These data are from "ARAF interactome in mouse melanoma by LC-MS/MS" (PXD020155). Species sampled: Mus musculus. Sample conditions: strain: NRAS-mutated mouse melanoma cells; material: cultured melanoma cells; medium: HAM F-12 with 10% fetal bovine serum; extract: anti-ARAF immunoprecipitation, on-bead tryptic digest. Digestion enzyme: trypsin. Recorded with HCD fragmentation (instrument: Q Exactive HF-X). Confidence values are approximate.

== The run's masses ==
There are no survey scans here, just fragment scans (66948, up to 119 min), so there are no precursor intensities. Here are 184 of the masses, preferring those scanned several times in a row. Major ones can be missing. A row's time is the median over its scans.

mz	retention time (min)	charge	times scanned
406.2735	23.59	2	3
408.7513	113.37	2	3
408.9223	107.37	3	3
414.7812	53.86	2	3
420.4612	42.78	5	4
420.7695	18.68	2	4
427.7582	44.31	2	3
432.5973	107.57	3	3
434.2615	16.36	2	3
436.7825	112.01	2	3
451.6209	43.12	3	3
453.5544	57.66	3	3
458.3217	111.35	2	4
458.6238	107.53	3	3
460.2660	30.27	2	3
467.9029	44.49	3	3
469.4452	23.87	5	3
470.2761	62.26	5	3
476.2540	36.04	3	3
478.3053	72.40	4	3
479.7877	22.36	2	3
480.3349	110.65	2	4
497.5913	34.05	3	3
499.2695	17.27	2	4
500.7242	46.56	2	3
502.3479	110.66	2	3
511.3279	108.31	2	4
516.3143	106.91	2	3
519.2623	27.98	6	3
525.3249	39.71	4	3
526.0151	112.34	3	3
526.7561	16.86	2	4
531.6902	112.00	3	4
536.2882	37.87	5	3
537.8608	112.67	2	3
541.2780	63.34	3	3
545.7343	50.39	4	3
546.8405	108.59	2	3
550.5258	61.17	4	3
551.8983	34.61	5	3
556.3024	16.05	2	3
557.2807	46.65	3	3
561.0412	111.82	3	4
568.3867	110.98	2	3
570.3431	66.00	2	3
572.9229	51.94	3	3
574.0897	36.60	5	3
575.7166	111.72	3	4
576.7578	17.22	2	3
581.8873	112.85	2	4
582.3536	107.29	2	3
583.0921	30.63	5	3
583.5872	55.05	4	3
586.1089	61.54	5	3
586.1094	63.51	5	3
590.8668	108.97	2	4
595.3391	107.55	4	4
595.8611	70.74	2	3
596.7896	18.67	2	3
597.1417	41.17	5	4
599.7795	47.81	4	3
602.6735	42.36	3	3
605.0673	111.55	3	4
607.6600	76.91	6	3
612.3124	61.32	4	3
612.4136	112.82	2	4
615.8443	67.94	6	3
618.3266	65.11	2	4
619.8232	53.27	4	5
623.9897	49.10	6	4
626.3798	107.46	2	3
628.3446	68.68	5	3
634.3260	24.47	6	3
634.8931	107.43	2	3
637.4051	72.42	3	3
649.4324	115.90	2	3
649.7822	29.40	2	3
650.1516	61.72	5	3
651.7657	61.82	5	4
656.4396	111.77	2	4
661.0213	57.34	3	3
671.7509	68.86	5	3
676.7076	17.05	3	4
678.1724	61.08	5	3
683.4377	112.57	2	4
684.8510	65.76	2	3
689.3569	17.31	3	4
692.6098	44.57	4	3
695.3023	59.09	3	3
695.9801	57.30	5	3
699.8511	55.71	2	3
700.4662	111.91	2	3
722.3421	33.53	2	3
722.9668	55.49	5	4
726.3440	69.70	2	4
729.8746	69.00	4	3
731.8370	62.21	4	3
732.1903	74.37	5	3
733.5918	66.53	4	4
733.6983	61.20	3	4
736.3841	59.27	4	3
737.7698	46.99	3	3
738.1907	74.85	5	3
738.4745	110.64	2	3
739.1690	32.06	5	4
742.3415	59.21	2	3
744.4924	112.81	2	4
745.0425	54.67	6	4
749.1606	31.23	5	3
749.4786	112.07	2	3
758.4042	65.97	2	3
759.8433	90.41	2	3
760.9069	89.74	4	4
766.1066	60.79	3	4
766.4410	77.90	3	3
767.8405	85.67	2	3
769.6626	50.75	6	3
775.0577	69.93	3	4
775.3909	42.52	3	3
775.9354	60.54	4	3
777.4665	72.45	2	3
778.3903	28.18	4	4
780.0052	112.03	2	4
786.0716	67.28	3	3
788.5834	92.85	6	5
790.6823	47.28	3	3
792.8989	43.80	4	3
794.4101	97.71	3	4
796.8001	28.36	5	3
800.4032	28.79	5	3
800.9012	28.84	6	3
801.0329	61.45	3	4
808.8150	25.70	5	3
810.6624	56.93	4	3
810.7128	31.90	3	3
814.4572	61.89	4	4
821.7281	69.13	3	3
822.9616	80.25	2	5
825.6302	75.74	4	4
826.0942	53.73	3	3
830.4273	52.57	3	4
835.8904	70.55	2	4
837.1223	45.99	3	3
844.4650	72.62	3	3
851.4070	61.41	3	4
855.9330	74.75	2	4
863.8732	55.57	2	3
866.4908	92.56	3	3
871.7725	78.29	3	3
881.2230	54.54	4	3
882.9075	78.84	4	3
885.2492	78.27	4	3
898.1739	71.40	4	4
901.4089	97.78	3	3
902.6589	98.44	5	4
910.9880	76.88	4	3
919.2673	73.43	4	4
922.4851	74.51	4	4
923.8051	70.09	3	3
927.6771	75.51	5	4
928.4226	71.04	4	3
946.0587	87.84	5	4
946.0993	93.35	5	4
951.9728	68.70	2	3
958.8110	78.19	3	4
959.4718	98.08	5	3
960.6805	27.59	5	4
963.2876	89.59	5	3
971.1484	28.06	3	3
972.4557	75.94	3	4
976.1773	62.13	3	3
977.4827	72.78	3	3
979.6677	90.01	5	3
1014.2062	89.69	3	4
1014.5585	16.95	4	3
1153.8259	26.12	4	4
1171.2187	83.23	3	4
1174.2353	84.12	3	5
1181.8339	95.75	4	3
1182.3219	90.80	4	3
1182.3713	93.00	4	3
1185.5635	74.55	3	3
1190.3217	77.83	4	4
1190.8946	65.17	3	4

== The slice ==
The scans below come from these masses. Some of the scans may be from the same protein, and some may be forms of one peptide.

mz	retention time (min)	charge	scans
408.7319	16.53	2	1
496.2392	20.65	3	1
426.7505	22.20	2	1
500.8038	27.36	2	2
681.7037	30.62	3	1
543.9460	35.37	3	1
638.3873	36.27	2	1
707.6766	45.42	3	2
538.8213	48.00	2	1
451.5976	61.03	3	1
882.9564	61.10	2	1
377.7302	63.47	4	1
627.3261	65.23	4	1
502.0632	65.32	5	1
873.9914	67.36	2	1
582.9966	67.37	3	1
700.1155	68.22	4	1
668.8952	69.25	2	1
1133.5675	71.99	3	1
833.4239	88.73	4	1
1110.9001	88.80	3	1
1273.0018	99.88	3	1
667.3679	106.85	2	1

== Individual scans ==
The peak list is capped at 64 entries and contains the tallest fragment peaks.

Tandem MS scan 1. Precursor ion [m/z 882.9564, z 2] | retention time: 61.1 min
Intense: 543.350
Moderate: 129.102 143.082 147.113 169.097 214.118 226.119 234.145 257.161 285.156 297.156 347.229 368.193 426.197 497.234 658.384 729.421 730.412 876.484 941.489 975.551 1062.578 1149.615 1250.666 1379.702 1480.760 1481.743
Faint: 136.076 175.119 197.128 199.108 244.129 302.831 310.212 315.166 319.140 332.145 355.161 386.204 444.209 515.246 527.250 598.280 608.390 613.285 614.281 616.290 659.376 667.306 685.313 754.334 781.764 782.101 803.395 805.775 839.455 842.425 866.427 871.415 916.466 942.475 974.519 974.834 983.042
Best match: AAAATETSSVFADPVISK (confident)
Interpreted peaks: 129.102 is y1-H2O | 143.082 is b2 | 147.113 is y1 | 197.128 is internal-PV | 214.118 is b3 | 226.119 is internal-AAT-H2O | 234.145 is y2 | 244.129 is internal-AAT | 257.161 is a4 | 285.156 is b4 | 310.212 is internal-PVI | 315.166 is internal-AAAT | 332.145 is internal-TET | 347.229 is y3 | 368.193 is b5-H2O | 386.204 is b5 | 497.234 is b6-H2O | 515.246 is b6 | 543.350 is y5 | 598.280 is b7-H2O | 616.290 is b7 | 658.384 is y6 | 685.313 is b8-H2O | 729.421 is y7 | 803.395 is y16-NH3(2+) | 871.415 is b10-H2O | 876.484 is y8 | 975.551 is y9 | 1062.578 is y10 | 1149.615 is y11 | 1250.666 is y12 | 1379.702 is y13 | 1480.760 is y14

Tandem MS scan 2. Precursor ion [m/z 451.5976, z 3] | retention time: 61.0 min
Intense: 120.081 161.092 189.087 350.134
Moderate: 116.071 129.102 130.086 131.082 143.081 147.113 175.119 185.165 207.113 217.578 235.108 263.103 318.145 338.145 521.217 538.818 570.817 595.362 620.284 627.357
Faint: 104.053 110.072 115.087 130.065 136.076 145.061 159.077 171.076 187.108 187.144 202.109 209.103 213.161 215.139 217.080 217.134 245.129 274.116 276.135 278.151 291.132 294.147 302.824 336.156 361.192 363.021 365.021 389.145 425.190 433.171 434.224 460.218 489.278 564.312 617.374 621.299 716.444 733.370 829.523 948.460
Best match: VIVRFLTVMM(ox)K (likely); alternatively VIVRFLTVM(ox)MK (unlikely)
Interpreted peaks for the first candidate: 104.053 is Imm-M | 120.081 is Imm-F | 129.102 is y1-H2O | 130.086 is y1-NH3 | 147.113 is y1 | 185.165 is a2 | 213.161 is b2 | 294.147 is y2 | 361.192 is y6-NH3(2+) | 425.190 is y3 | 434.224 is y7-H2O(2+) | 538.818 is y9-CH4SO(2+) | 570.817 is y9(2+) | 595.362 is y10-CH4SO(2+) | 627.357 is y10(2+) | 829.523 is b7

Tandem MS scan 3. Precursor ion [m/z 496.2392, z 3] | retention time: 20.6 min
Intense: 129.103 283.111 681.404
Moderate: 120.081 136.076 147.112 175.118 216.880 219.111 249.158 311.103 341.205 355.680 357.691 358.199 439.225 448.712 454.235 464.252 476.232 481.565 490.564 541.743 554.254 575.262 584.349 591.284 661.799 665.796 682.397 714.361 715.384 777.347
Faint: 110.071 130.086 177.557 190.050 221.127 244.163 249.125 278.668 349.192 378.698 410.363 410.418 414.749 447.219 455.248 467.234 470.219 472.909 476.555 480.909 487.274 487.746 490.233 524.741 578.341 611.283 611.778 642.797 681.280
Best match: FTRGEADRDTYR (confident)
Interpreted peaks: 120.081 is Imm-F | 136.076 is Imm-Y | 175.118 is y1 | 221.127 is a2 | 249.125 is b2 | 355.680 is y5(2+) | 439.225 is y3 | 448.712 is y7(2+) | 490.233 is p-H2O(3+) | 490.564 is p-NH3(3+) | 524.741 is b9(2+) | 541.743 is y9(2+) | 554.254 is y4 | 575.262 is b10(2+) | 591.284 is b5 | 611.283 is y10-NH3(2+) | 661.799 is y11-NH3(2+) | 777.347 is b7

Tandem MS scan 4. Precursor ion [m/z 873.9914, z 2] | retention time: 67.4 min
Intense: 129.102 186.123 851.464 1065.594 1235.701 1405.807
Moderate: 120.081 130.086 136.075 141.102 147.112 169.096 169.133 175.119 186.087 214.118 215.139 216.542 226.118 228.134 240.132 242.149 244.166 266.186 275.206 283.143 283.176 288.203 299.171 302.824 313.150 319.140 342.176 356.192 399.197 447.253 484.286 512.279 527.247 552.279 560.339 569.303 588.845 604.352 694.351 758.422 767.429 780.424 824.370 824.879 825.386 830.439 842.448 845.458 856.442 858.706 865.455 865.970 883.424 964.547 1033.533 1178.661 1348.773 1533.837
Best match: NVQGLGITIAGYIGDKK (confident)
Interpreted peaks: 129.102 is y1-H2O | 130.086 is y1-NH3 | 136.075 is Imm-Y | 147.112 is y1 | 186.087 is internal-QG | 186.123 is a2 | 214.118 is b2 | 215.139 is internal-IT | 228.134 is internal-VQ | 242.149 is internal-IAG | 275.206 is y2 | 299.171 is internal-QGL | 342.176 is b3 | 356.192 is internal-QGLG | 399.197 is b4 | 447.253 is y4 | 484.286 is a5 | 512.279 is b5 | 552.279 is b6-NH3 | 560.339 is y5 | 569.303 is b6 | 758.422 is y15-H2O(2+) | 767.429 is y15(2+) | 780.424 is y7 | 851.464 is y8 | 964.547 is y9 | 1065.594 is y10 | 1178.661 is y11 | 1235.701 is y12 | 1348.773 is y13 | 1405.807 is y14 | 1533.837 is y15

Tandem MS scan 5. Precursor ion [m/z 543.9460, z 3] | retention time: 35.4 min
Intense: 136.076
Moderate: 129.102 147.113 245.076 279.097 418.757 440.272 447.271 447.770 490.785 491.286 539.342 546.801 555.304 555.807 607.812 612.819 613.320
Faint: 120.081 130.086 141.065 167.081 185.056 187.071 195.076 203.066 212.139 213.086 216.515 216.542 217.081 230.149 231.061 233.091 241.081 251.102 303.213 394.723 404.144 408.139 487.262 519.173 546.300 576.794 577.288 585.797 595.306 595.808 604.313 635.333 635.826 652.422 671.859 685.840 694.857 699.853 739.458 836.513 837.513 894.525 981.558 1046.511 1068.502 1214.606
Best match: ADTKPAEELRGWEK (probable)
Interpreted peaks: 129.102 is y1-H2O | 130.086 is y1-NH3 | 147.113 is y1 | 187.071 is b2 | 394.723 is y6(2+) | 607.812 is y10(2+) | 671.859 is y11(2+) | 1046.511 is y8 | 1214.606 is y10

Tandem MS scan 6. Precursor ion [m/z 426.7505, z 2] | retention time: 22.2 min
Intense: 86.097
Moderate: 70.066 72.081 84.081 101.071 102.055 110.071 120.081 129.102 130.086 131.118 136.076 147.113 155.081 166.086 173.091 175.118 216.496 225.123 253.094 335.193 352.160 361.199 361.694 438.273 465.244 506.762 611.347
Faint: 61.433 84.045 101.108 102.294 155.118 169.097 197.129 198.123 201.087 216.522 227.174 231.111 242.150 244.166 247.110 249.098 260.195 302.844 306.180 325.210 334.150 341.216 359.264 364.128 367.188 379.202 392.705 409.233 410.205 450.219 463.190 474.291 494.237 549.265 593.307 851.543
Best match: LQHDVLK (confident)
Interpreted peaks: 72.081 is Imm-V | 84.045 is Imm-Q-NH3 | 84.081 is Imm-K-NH3 | 86.097 is Imm-L/I | 101.071 is Imm-Q | 101.108 is Imm-K | 110.071 is Imm-H | 129.102 is y1-H2O | 130.086 is y1-NH3 | 147.113 is y1 | 225.123 is b2-NH3 | 242.150 is b2 | 260.195 is y2 | 306.180 is y5(2+) | 352.160 is internal-HDV | 359.264 is y3 | 361.199 is b3-H2O | 361.694 is y6-NH3(2+) | 379.202 is b3 | 465.244 is internal-HDVL | 474.291 is y4 | 494.237 is b4 | 593.307 is b5 | 611.347 is y5

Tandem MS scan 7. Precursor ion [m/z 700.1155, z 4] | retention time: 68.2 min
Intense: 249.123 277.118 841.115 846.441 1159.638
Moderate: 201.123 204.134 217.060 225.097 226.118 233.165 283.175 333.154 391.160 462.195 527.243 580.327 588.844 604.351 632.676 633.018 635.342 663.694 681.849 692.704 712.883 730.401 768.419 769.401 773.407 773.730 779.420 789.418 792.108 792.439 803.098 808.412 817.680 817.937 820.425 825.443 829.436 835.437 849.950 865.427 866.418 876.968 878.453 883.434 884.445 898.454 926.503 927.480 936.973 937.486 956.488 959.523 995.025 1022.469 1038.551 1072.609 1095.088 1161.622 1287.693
Best match: FENAFLSHVISQHQSLLGNIRSDGK (confident)
Interpreted peaks: 201.123 is internal-LS | 204.134 is y2 | 225.097 is internal-SH | 249.123 is a2 | 277.118 is b2 | 333.154 is internal-NAF | 391.160 is b3 | 462.195 is b4 | 580.327 is y11(2+) | 635.342 is y12-H2O(2+) | 663.694 is y18(3+) | 692.704 is y19(3+) | 712.883 is y13(2+) | 730.401 is y20(3+) | 779.420 is y21(3+) | 789.418 is y7 | 803.098 is y22(3+) | 820.425 is y15(2+) | 841.115 is y23(3+) | 846.441 is y8 | 865.427 is b23(3+) | 876.968 is y16(2+) | 884.445 is b24(3+) | 926.503 is y17(2+) | 959.523 is y9 | 995.025 is y18(2+) | 1038.551 is y19(2+) | 1072.609 is y10 | 1095.088 is y20(2+) | 1159.638 is y11 | 1287.693 is y12

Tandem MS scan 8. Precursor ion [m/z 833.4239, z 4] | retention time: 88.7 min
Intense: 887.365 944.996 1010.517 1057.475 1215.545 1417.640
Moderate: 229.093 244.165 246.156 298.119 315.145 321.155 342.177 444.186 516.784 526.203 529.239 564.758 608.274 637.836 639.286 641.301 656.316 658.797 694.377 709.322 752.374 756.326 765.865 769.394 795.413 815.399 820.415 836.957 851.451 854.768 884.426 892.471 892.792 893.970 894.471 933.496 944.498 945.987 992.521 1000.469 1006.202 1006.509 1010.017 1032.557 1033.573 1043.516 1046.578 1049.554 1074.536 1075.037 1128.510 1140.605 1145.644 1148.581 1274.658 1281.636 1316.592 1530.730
Best match: WQNNLLPSRQFGFIVLTTSAGIMDHEEAR (confident)
Interpreted peaks: 229.093 is internal-NN | 246.156 is y2 | 298.119 is b2-NH3 | 315.145 is b2 | 321.155 is y5(2+) | 342.177 is internal-NNL | 444.186 is y7(2+) | 526.203 is b4-NH3 | 529.239 is y9(2+) | 564.758 is y10(2+) | 608.274 is y11(2+) | 639.286 is b5-NH3 | 641.301 is y5 | 656.316 is b5 | 658.797 is y12(2+) | 709.322 is y13(2+) | 752.374 is b6-NH3 | 756.326 is y6 | 765.865 is y14(2+) | 769.394 is b6 | 815.399 is y15(2+) | 851.451 is b14(2+) | 854.768 is y23(3+) | 887.365 is y7 | 892.471 is y24(3+) | 1049.554 is b18-H2O(2+) | 1057.475 is y9 | 1128.510 is y10 | 1215.545 is y11 | 1281.636 is y23(2+) | 1316.592 is y12 | 1417.640 is y13 | 1530.730 is y14

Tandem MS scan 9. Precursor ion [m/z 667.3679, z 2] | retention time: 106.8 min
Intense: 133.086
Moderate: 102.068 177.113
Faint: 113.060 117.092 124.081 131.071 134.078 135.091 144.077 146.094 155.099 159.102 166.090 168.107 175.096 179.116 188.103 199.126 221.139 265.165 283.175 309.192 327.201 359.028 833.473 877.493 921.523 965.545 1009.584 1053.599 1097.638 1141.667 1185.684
Best match: unknown

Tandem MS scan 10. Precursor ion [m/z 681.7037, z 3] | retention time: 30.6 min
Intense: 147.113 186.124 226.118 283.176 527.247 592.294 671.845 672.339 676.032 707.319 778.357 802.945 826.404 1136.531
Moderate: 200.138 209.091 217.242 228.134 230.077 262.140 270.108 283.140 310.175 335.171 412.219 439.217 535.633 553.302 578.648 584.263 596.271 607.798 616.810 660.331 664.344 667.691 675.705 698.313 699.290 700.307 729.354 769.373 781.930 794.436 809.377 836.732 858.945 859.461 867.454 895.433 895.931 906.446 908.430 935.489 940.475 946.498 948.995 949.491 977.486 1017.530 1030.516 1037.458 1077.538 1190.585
Best match: IRRSPSRPLPEVTDEYK (probable)
Interpreted peaks: 147.113 is y1 | 310.175 is y2 | 439.217 is y3 | 675.705 is p-H2O(3+) | 676.032 is p-NH3(3+) | 794.436 is b14-NH3(2+) | 802.945 is b14(2+) | 858.945 is b15-NH3(2+) | 940.475 is b16-NH3(2+) | 948.995 is b16(2+) | 949.491 is b16(2+)+i | 1190.585 is y10

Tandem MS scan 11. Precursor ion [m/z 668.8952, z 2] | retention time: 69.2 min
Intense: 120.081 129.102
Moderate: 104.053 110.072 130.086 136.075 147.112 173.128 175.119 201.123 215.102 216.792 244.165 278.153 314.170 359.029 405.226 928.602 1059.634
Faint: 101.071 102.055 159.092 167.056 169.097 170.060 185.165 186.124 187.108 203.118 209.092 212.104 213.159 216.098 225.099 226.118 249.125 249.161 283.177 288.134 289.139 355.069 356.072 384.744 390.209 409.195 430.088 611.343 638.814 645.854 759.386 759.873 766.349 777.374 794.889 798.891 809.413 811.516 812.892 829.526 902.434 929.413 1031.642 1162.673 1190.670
Best match: VIVRFLTVMMK (confident)
Interpreted peaks: 104.053 is Imm-M | 120.081 is Imm-F | 129.102 is y1-H2O | 130.086 is y1-NH3 | 147.112 is y1 | 185.165 is a2 | 213.159 is b2 | 278.153 is y2 | 409.195 is y3 | 811.516 is b7-H2O | 829.526 is b7 | 928.602 is b8 | 1031.642 is a9 | 1059.634 is b9 | 1190.670 is b10

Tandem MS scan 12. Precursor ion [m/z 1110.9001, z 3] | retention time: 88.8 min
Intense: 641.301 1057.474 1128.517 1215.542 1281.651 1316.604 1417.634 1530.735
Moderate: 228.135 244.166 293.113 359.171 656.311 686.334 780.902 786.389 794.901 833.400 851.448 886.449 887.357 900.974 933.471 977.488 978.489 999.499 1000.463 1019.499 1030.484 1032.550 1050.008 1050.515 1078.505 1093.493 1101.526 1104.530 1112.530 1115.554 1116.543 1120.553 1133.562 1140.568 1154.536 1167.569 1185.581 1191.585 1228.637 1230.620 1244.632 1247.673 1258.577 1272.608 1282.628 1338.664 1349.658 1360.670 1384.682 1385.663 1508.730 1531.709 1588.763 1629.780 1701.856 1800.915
Same neutral mass as scan 8, in a different charge state and at about the same time. The peaks in common include that scan's y7, y9, y10, y11, y12, y13, y14 and y23(2+).
Best match: WQNNLLPSRQFGFIVLTTSAGIMDHEEAR (probable)
Interpreted peaks: 228.135 is internal-NL | 641.301 is y5 | 656.311 is b5 | 786.389 is b13-NH3(2+) | 794.901 is b13(2+) | 851.448 is b14(2+) | 887.357 is y7 | 900.974 is b15(2+) | 1000.463 is y8 | 1057.474 is y9 | 1128.517 is y10 | 1215.542 is y11 | 1281.651 is y23(2+) | 1316.604 is y12 | 1417.634 is y13 | 1530.735 is y14 | 1629.780 is y15 | 1701.856 is b14

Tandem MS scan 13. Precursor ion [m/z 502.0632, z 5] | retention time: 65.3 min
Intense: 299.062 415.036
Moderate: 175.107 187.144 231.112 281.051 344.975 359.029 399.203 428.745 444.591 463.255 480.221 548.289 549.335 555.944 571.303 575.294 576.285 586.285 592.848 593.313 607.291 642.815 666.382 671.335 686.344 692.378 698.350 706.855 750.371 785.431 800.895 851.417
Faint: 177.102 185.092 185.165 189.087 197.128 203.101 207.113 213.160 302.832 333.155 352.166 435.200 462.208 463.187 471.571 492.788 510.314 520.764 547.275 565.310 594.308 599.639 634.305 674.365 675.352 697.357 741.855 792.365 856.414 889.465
Best match: QFGFIVLTTSAGIMDHEEARRK (confident)
Interpreted peaks: 175.107 is internal-TT-CO | 185.092 is internal-TT-H2O | 185.165 is internal-IV-CO | 189.087 is internal-TS | 203.101 is internal-TT | 213.160 is internal-IV | 333.155 is b3 | 352.166 is internal-FGF | 462.208 is b4-H2O | 463.255 is y7(2+) | 471.571 is y12(3+) | 480.221 is b4 | 520.764 is y8(2+) | 565.310 is a5 | 575.294 is b5-H2O | 576.285 is b5-NH3 | 586.285 is y9(2+) | 593.313 is b5 | 634.305 is y10-NH3(2+) | 671.335 is y11(2+) | 674.365 is b6-H2O | 675.352 is b6-NH3 | 692.378 is b6 | 698.350 is y12-NH3(2+) | 706.855 is y12(2+) | 741.855 is y13-NH3(2+) | 750.371 is y13(2+) | 800.895 is y14(2+) | 851.417 is y15(2+)

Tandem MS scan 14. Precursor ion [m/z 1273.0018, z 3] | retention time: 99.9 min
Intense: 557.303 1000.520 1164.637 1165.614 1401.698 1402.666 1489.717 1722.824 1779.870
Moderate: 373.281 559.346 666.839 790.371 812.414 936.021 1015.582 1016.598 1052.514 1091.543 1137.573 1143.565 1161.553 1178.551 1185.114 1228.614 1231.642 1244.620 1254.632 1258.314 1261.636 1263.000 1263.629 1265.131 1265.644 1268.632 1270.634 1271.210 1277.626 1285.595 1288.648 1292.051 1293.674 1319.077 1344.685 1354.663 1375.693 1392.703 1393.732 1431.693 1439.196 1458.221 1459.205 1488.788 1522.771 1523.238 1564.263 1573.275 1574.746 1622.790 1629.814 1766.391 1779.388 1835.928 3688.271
Best match: ALRTDYNASVSVPDSSGPERILSISADIETIGEILK (probable)
Interpreted peaks: 373.281 is y3 | 557.303 is b5 | 559.346 is y5 | 936.021 is y17(2+) | 1015.582 is y9 | 1091.543 is b10 | 1161.553 is b11-NH3 | 1164.637 is y22(2+) | 1178.551 is b11 | 1265.131 is b24(2+) | 1277.626 is b12 | 1392.703 is b27-H2O(2+) | 1401.698 is b27(2+) | 1458.221 is b28(2+) | 1488.788 is y14 | 1489.717 is b14 | 1522.771 is b29(2+) | 1564.263 is b30-H2O(2+) | 1573.275 is b30(2+) | 1629.814 is b31(2+) | 1722.824 is b33(2+) | 1779.388 is b34(2+) | 1835.928 is b35(2+)

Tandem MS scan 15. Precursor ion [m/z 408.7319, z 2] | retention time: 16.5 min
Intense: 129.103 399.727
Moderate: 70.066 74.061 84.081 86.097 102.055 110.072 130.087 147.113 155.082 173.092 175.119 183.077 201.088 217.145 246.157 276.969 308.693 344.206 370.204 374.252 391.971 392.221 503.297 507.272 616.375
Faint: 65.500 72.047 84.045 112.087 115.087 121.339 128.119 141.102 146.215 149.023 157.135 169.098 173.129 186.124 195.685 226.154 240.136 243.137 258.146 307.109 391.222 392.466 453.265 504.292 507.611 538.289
Best match: EALEKAR (probable)
Interpreted peaks: 84.045 is Imm-E-H2O | 84.081 is Imm-K-NH3 | 86.097 is Imm-L/I | 102.055 is a1 | 112.087 is Imm-R-NH3 | 173.092 is a2 | 175.119 is y1 | 183.077 is b2-H2O | 201.088 is b2 | 246.157 is y2 | 308.693 is y5(2+) | 374.252 is y3 | 399.727 is p-H2O(2+) | 503.297 is y4 | 616.375 is y5

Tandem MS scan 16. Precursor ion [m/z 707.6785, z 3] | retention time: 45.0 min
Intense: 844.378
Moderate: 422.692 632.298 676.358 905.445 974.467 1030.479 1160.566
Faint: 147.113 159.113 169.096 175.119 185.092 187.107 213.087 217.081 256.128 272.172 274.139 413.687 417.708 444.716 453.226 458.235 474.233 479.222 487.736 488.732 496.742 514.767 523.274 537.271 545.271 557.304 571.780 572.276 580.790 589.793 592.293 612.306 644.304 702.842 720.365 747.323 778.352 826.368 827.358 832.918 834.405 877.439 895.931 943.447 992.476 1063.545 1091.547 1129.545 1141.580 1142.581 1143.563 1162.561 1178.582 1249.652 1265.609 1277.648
Against scan 14, the neutral mass is about 1695.97 Da lighter. The peaks in common include scan 14's b5, b10 and b12.
Best match: ALRTDYNASVSVPDSSGPER (confident)
Interpreted peaks: 159.113 is internal-SV-CO | 169.096 is internal-SV-H2O | 175.119 is y1 | 185.092 is internal-PD-CO | 187.107 is internal-SV | 213.087 is internal-PD | 217.081 is internal-TD | 256.128 is internal-SVS-H2O | 274.139 is internal-SVS | 413.687 is y8-H2O(2+) | 417.708 is b7(2+) | 422.692 is y8(2+) | 444.716 is b8-NH3(2+) | 453.226 is b8(2+) | 458.235 is y4 | 487.736 is b9-H2O(2+) | 496.742 is b9(2+) | 537.271 is b10-H2O(2+) | 545.271 is y5 | 557.304 is b5 | 580.790 is b11-H2O(2+) | 589.793 is b11(2+) | 632.298 is y6 | 644.304 is y13(2+) | 720.365 is b6 | 747.323 is y7 | 826.368 is y8-H2O | 827.358 is y8-NH3 | 834.405 is b7 | 844.378 is y8 | 905.445 is b8 | 943.447 is y9 | 974.467 is b9-H2O | 992.476 is b9 | 1030.479 is y10 | 1063.545 is a10 | 1091.547 is b10 | 1129.545 is y11 | 1160.566 is b11-H2O | 1178.582 is b11 | 1249.652 is a12 | 1277.648 is b12

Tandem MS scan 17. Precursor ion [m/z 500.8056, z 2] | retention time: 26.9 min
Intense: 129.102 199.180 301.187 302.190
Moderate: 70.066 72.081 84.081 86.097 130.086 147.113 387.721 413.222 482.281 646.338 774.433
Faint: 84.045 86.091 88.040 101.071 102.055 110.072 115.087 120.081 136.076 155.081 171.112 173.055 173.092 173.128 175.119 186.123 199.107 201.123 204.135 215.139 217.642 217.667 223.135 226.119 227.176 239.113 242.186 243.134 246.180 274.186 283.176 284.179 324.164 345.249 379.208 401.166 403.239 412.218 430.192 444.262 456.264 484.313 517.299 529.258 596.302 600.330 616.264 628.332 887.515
Best match: LIKEGDVVK (confident)
Interpreted peaks: 72.081 is Imm-V | 84.045 is Imm-E-H2O | 84.081 is Imm-K-NH3 | 86.097 is Imm-L/I | 88.040 is Imm-D | 102.055 is Imm-E | 129.102 is y1-H2O | 130.086 is y1-NH3 | 147.113 is y1 | 199.180 is a2 | 227.176 is b2 | 246.180 is y2 | 345.249 is y3 | 379.208 is y7-NH3(2+) | 387.721 is y7(2+) | 401.166 is internal-EGDV | 430.192 is internal-KEGD | 444.262 is y8(2+) | 484.313 is b4 | 517.299 is y5 | 628.332 is y6-H2O | 646.338 is y6 | 774.433 is y7 | 887.515 is y8

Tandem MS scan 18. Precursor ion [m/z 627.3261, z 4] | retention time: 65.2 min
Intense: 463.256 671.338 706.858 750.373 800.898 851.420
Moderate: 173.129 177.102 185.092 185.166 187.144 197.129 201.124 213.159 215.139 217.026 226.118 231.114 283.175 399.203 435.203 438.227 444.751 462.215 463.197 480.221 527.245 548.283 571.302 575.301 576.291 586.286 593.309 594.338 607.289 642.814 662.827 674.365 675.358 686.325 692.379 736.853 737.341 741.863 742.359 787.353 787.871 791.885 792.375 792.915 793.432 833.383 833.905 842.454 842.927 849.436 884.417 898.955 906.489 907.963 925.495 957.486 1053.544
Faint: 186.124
Same neutral mass as scan 13, at another charge and at about the same time. Recurring here: that scan's b6, y7(2+), y9(2+), y11(2+), y12(2+), y13(2+), y14(2+) and y15(2+).
Best match: QFGFIVLTTSAGIMDHEEARRK (probable)
Interpreted peaks: 185.166 is internal-IV-CO | 187.144 is internal-LT-CO | 197.129 is internal-LT-H2O | 213.159 is internal-IV | 215.139 is internal-LT | 462.215 is b4-H2O | 463.197 is b4-NH3 | 463.256 is y7(2+) | 480.221 is b4 | 575.301 is b5-H2O | 586.286 is y9(2+) | 593.309 is b5 | 662.827 is y11-NH3(2+) | 671.338 is y11(2+) | 674.365 is b6-H2O | 675.358 is b6-NH3 | 692.379 is b6 | 706.858 is y12(2+) | 741.863 is y13-NH3(2+) | 742.359 is y13-NH3(2+)+i | 750.373 is y13(2+) | 791.885 is y14-H2O(2+) | 800.898 is y14(2+) | 851.420 is y15(2+) | 898.955 is y16-H2O(2+) | 907.963 is y16(2+) | 925.495 is y7

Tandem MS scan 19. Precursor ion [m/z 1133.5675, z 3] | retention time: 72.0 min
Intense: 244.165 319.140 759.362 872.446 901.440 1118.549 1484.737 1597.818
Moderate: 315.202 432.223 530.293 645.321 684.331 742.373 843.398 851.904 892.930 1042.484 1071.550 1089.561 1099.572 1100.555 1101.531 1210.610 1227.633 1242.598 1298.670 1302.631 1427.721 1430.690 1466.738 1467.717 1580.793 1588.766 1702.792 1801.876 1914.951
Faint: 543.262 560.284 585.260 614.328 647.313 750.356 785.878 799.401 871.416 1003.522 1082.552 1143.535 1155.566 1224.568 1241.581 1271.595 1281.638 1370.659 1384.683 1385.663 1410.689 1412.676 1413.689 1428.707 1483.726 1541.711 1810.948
Best match: NGFIQSLKDDPSQSANVLGEAQKLNDWQAPK (likely)
Interpreted peaks: 244.165 is y2 | 315.202 is y3 | 319.140 is b3 | 432.223 is b4 | 543.262 is b5-NH3 | 560.284 is b5 | 585.260 is internal-PSQSAN | 614.328 is y10(2+) | 647.313 is b6 | 750.356 is b14-H2O(2+) | 759.362 is b14(2+) | 785.878 is b15-H2O(2+) | 843.398 is b16-NH3(2+) | 851.904 is b16(2+) | 892.930 is b17-NH3(2+) | 901.440 is b17(2+) | 1003.522 is b9 | 1042.484 is b20-NH3(2+) | 1082.552 is y9-NH3 | 1099.572 is y9 | 1100.555 is b10-H2O | 1101.531 is b10-NH3 | 1118.549 is b10 | 1210.610 is y10-NH3 | 1227.633 is y10 | 1281.638 is y11-NH3 | 1298.670 is y11 | 1302.631 is b12 | 1385.663 is b26(2+) | 1410.689 is y12-NH3 | 1412.676 is b13-H2O | 1413.689 is b13-H2O+i | 1427.721 is y12 | 1430.690 is b13 | 1466.738 is y13-H2O | 1467.717 is y13-NH3 | 1484.737 is y13 | 1580.793 is y14-NH3 | 1588.766 is b15 | 1597.818 is y14 | 1702.792 is b16 | 1801.876 is b17 | 1810.948 is y16 | 1914.951 is b18

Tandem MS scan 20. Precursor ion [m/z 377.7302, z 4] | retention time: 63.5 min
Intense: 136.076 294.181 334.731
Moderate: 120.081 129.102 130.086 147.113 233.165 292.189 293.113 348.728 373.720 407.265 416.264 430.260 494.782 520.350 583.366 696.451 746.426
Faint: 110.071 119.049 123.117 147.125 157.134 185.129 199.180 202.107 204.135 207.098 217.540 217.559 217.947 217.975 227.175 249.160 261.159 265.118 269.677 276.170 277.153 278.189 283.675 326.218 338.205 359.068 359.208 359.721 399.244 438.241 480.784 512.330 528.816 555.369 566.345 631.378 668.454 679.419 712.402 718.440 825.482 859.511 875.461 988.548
Best match: KNRIAIYELLFK (confident)
Interpreted peaks: 120.081 is Imm-F | 129.102 is y1-H2O | 130.086 is y1-NH3 | 136.076 is Imm-Y | 147.113 is y1 | 157.134 is internal-IA-CO | 185.129 is internal-IA | 199.180 is internal-LL-CO | 204.135 is y3(2+) | 227.175 is internal-LL | 233.165 is internal-LF-CO | 261.159 is internal-LF | 265.118 is internal-YE-CO | 276.170 is y2-H2O | 277.153 is y2-NH3 | 283.675 is b5-NH3(2+) | 292.189 is b5(2+) | 293.113 is internal-YE | 294.181 is y2 | 348.728 is b6(2+) | 399.244 is b3 | 407.265 is y3 | 430.260 is b7(2+) | 494.782 is b8(2+) | 512.330 is b4 | 520.350 is y4 | 555.369 is a5 | 566.345 is b5-NH3 | 583.366 is b5 | 631.378 is y5-H2O | 668.454 is a6 | 679.419 is b6-NH3 | 696.451 is b6 | 859.511 is b7 | 988.548 is b8

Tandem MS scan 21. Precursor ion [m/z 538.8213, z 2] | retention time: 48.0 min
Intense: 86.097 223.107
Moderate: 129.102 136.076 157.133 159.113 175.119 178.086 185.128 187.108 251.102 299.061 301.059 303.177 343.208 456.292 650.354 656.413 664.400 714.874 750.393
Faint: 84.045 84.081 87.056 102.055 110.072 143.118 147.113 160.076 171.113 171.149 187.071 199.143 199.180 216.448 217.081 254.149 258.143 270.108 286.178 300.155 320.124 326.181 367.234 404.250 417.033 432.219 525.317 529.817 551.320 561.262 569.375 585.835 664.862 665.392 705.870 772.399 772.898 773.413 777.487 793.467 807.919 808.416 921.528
Best match: EGIILFKEK (confident)
Interpreted peaks: 84.045 is Imm-E-H2O | 84.081 is Imm-K-NH3 | 86.097 is Imm-L/I | 102.055 is a1 | 129.102 is y1-H2O | 147.113 is y1 | 187.071 is b2 | 258.143 is y2-H2O | 300.155 is b3 | 404.250 is y3 | 529.817 is p-H2O(2+) | 551.320 is y4 | 664.400 is y5 | 777.487 is y6
Probable second peptide in the scan: SYSVVASEYDKQHSILPAR (4+), giving 175.119 is y1 | 251.102 is b2 | 343.208 is y3 | 456.292 is y4 | 569.375 is y5 | 656.413 is y6 | 793.467 is y7 | 921.528 is y8

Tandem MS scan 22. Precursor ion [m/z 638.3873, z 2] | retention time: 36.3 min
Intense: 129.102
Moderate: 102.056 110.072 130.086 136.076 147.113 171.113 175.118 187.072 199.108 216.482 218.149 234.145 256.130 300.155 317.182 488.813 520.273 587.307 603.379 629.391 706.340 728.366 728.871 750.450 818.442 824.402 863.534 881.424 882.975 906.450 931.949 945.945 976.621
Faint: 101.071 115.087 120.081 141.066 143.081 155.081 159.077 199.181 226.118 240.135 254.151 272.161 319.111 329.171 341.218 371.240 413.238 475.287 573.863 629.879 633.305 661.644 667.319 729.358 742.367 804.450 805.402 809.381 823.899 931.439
Compared with scan 21, the neutral mass is about 199.13 Da heavier. The peaks in common include that scan's b2, b3 and y1. Shifted by that mass: that scan's y3 to 603.379 (y5 here), y4 to 750.450 (y6 here), y5 to 863.534 (y7 here), y6 to 976.621 (y8 here).
Best match: EGIILFKEKAK (confident)
Interpreted peaks: 102.056 is a1 | 120.081 is Imm-F | 129.102 is y1-H2O | 130.086 is y1-NH3 | 147.113 is y1 | 159.077 is a2 | 187.072 is b2 | 218.149 is y2 | 272.161 is a3 | 300.155 is b3 | 413.238 is b4 | 475.287 is y4 | 488.813 is y8(2+) | 573.863 is y10(2+) | 603.379 is y5 | 629.879 is p-NH3(2+) | 750.450 is y6 | 863.534 is y7 | 976.621 is y8

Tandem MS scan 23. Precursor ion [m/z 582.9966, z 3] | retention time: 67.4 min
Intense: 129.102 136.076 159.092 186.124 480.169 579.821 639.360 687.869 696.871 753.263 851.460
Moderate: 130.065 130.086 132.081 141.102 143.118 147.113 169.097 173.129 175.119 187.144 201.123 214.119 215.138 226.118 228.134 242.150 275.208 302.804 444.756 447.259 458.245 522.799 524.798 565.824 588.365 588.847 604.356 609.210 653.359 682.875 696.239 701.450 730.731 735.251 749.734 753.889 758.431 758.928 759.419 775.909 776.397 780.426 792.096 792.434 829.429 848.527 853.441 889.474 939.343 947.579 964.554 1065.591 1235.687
Same neutral mass as scan 4, in a different charge state and at about the same time. Recurring here: that scan's y1, y2, y4, y7, y8, y9, y10 and y12.
Best match: NVQGLGITIAGYIGDKK (confident)
Interpreted peaks: 129.102 is y1-H2O | 130.086 is y1-NH3 | 136.076 is Imm-Y | 147.113 is y1 | 186.124 is a2 | 214.119 is b2 | 228.134 is internal-GLG | 242.150 is internal-IAG | 275.208 is y2 | 447.259 is y4 | 758.431 is y15-H2O(2+) | 758.928 is y15-NH3(2+) | 780.426 is y7 | 792.434 is b16-NH3(2+) | 851.460 is y8 | 964.554 is y9 | 1065.591 is y10 | 1235.687 is y12

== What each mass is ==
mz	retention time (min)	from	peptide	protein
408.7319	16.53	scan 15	EALEKAR	Ssb
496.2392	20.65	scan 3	FTRGEADRDTYR	Rps10
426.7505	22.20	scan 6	LQHDVLK	Micu1
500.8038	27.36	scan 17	LIKEGDVVK	Atp5f1a
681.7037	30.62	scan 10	IRRSPSRPLPEVTDEYK	Ssb
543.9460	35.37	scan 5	ADTKPAEELRGWEK	Nkd1
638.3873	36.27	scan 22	EGIILFKEKAK	Ssb
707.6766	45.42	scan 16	ALRTDYNASVSVPDSSGPER	Hnrnpk
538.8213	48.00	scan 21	EGIILFKEK	Ssb
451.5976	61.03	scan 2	VIVRFLTVMM(ox)K (site uncertain)	Rps15a
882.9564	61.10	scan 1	AAAATETSSVFADPVISK	Mrps7
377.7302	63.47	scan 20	KNRIAIYELLFK	Rps10
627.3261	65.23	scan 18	QFGFIVLTTSAGIMDHEEARRK	Rps15a
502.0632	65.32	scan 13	QFGFIVLTTSAGIMDHEEARRK	Rps15a
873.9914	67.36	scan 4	NVQGLGITIAGYIGDKK	Mpdz
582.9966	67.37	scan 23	NVQGLGITIAGYIGDKK	Mpdz
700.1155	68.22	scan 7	FENAFLSHVISQHQSLLGNIRSDGK	Atp5f1a
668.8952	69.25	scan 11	VIVRFLTVMMK	Rps15a
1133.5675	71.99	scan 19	NGFIQSLKDDPSQSANVLGEAQKLNDWQAPK (uncertain)	-
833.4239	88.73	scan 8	WQNNLLPSRQFGFIVLTTSAGIMDHEEAR	Rps15a
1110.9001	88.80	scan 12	WQNNLLPSRQFGFIVLTTSAGIMDHEEAR	Rps15a
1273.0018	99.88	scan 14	ALRTDYNASVSVPDSSGPERILSISADIETIGEILK	Hnrnpk
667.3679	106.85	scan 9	unknown	-

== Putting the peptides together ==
- Scans 2, 8, 11, 12, 13 and 18: 3 peptides of Small ribosomal subunit protein uS8 (Rps15a, P62245). These scans cover residues 33-43 and 89-119 of its 130 residues.
- Scans 3 and 20: 2 peptides of Small ribosomal subunit protein eS10 (Rps10, P63325). These scans cover residues 6-17 and 117-128 of its 165 residues.
- Scans 7 and 17: 2 peptides of ATP synthase F(1) complex subunit alpha, mitochondrial (Atp5f1a, Q03265). These scans cover residues 124-132 and 507-531 of its 553 residues.
- Scans 10, 15, 21 and 22: 4 peptides of Lupus La protein homolog (Ssb, P32067). These scans cover residues 89-105 and 269-286 of its 415 residues.
- Scans 14 and 16: 2 peptides of Heterogeneous nuclear ribonucleoprotein K (Hnrnpk, P61979). These scans cover residues 67-102 of its 463 residues.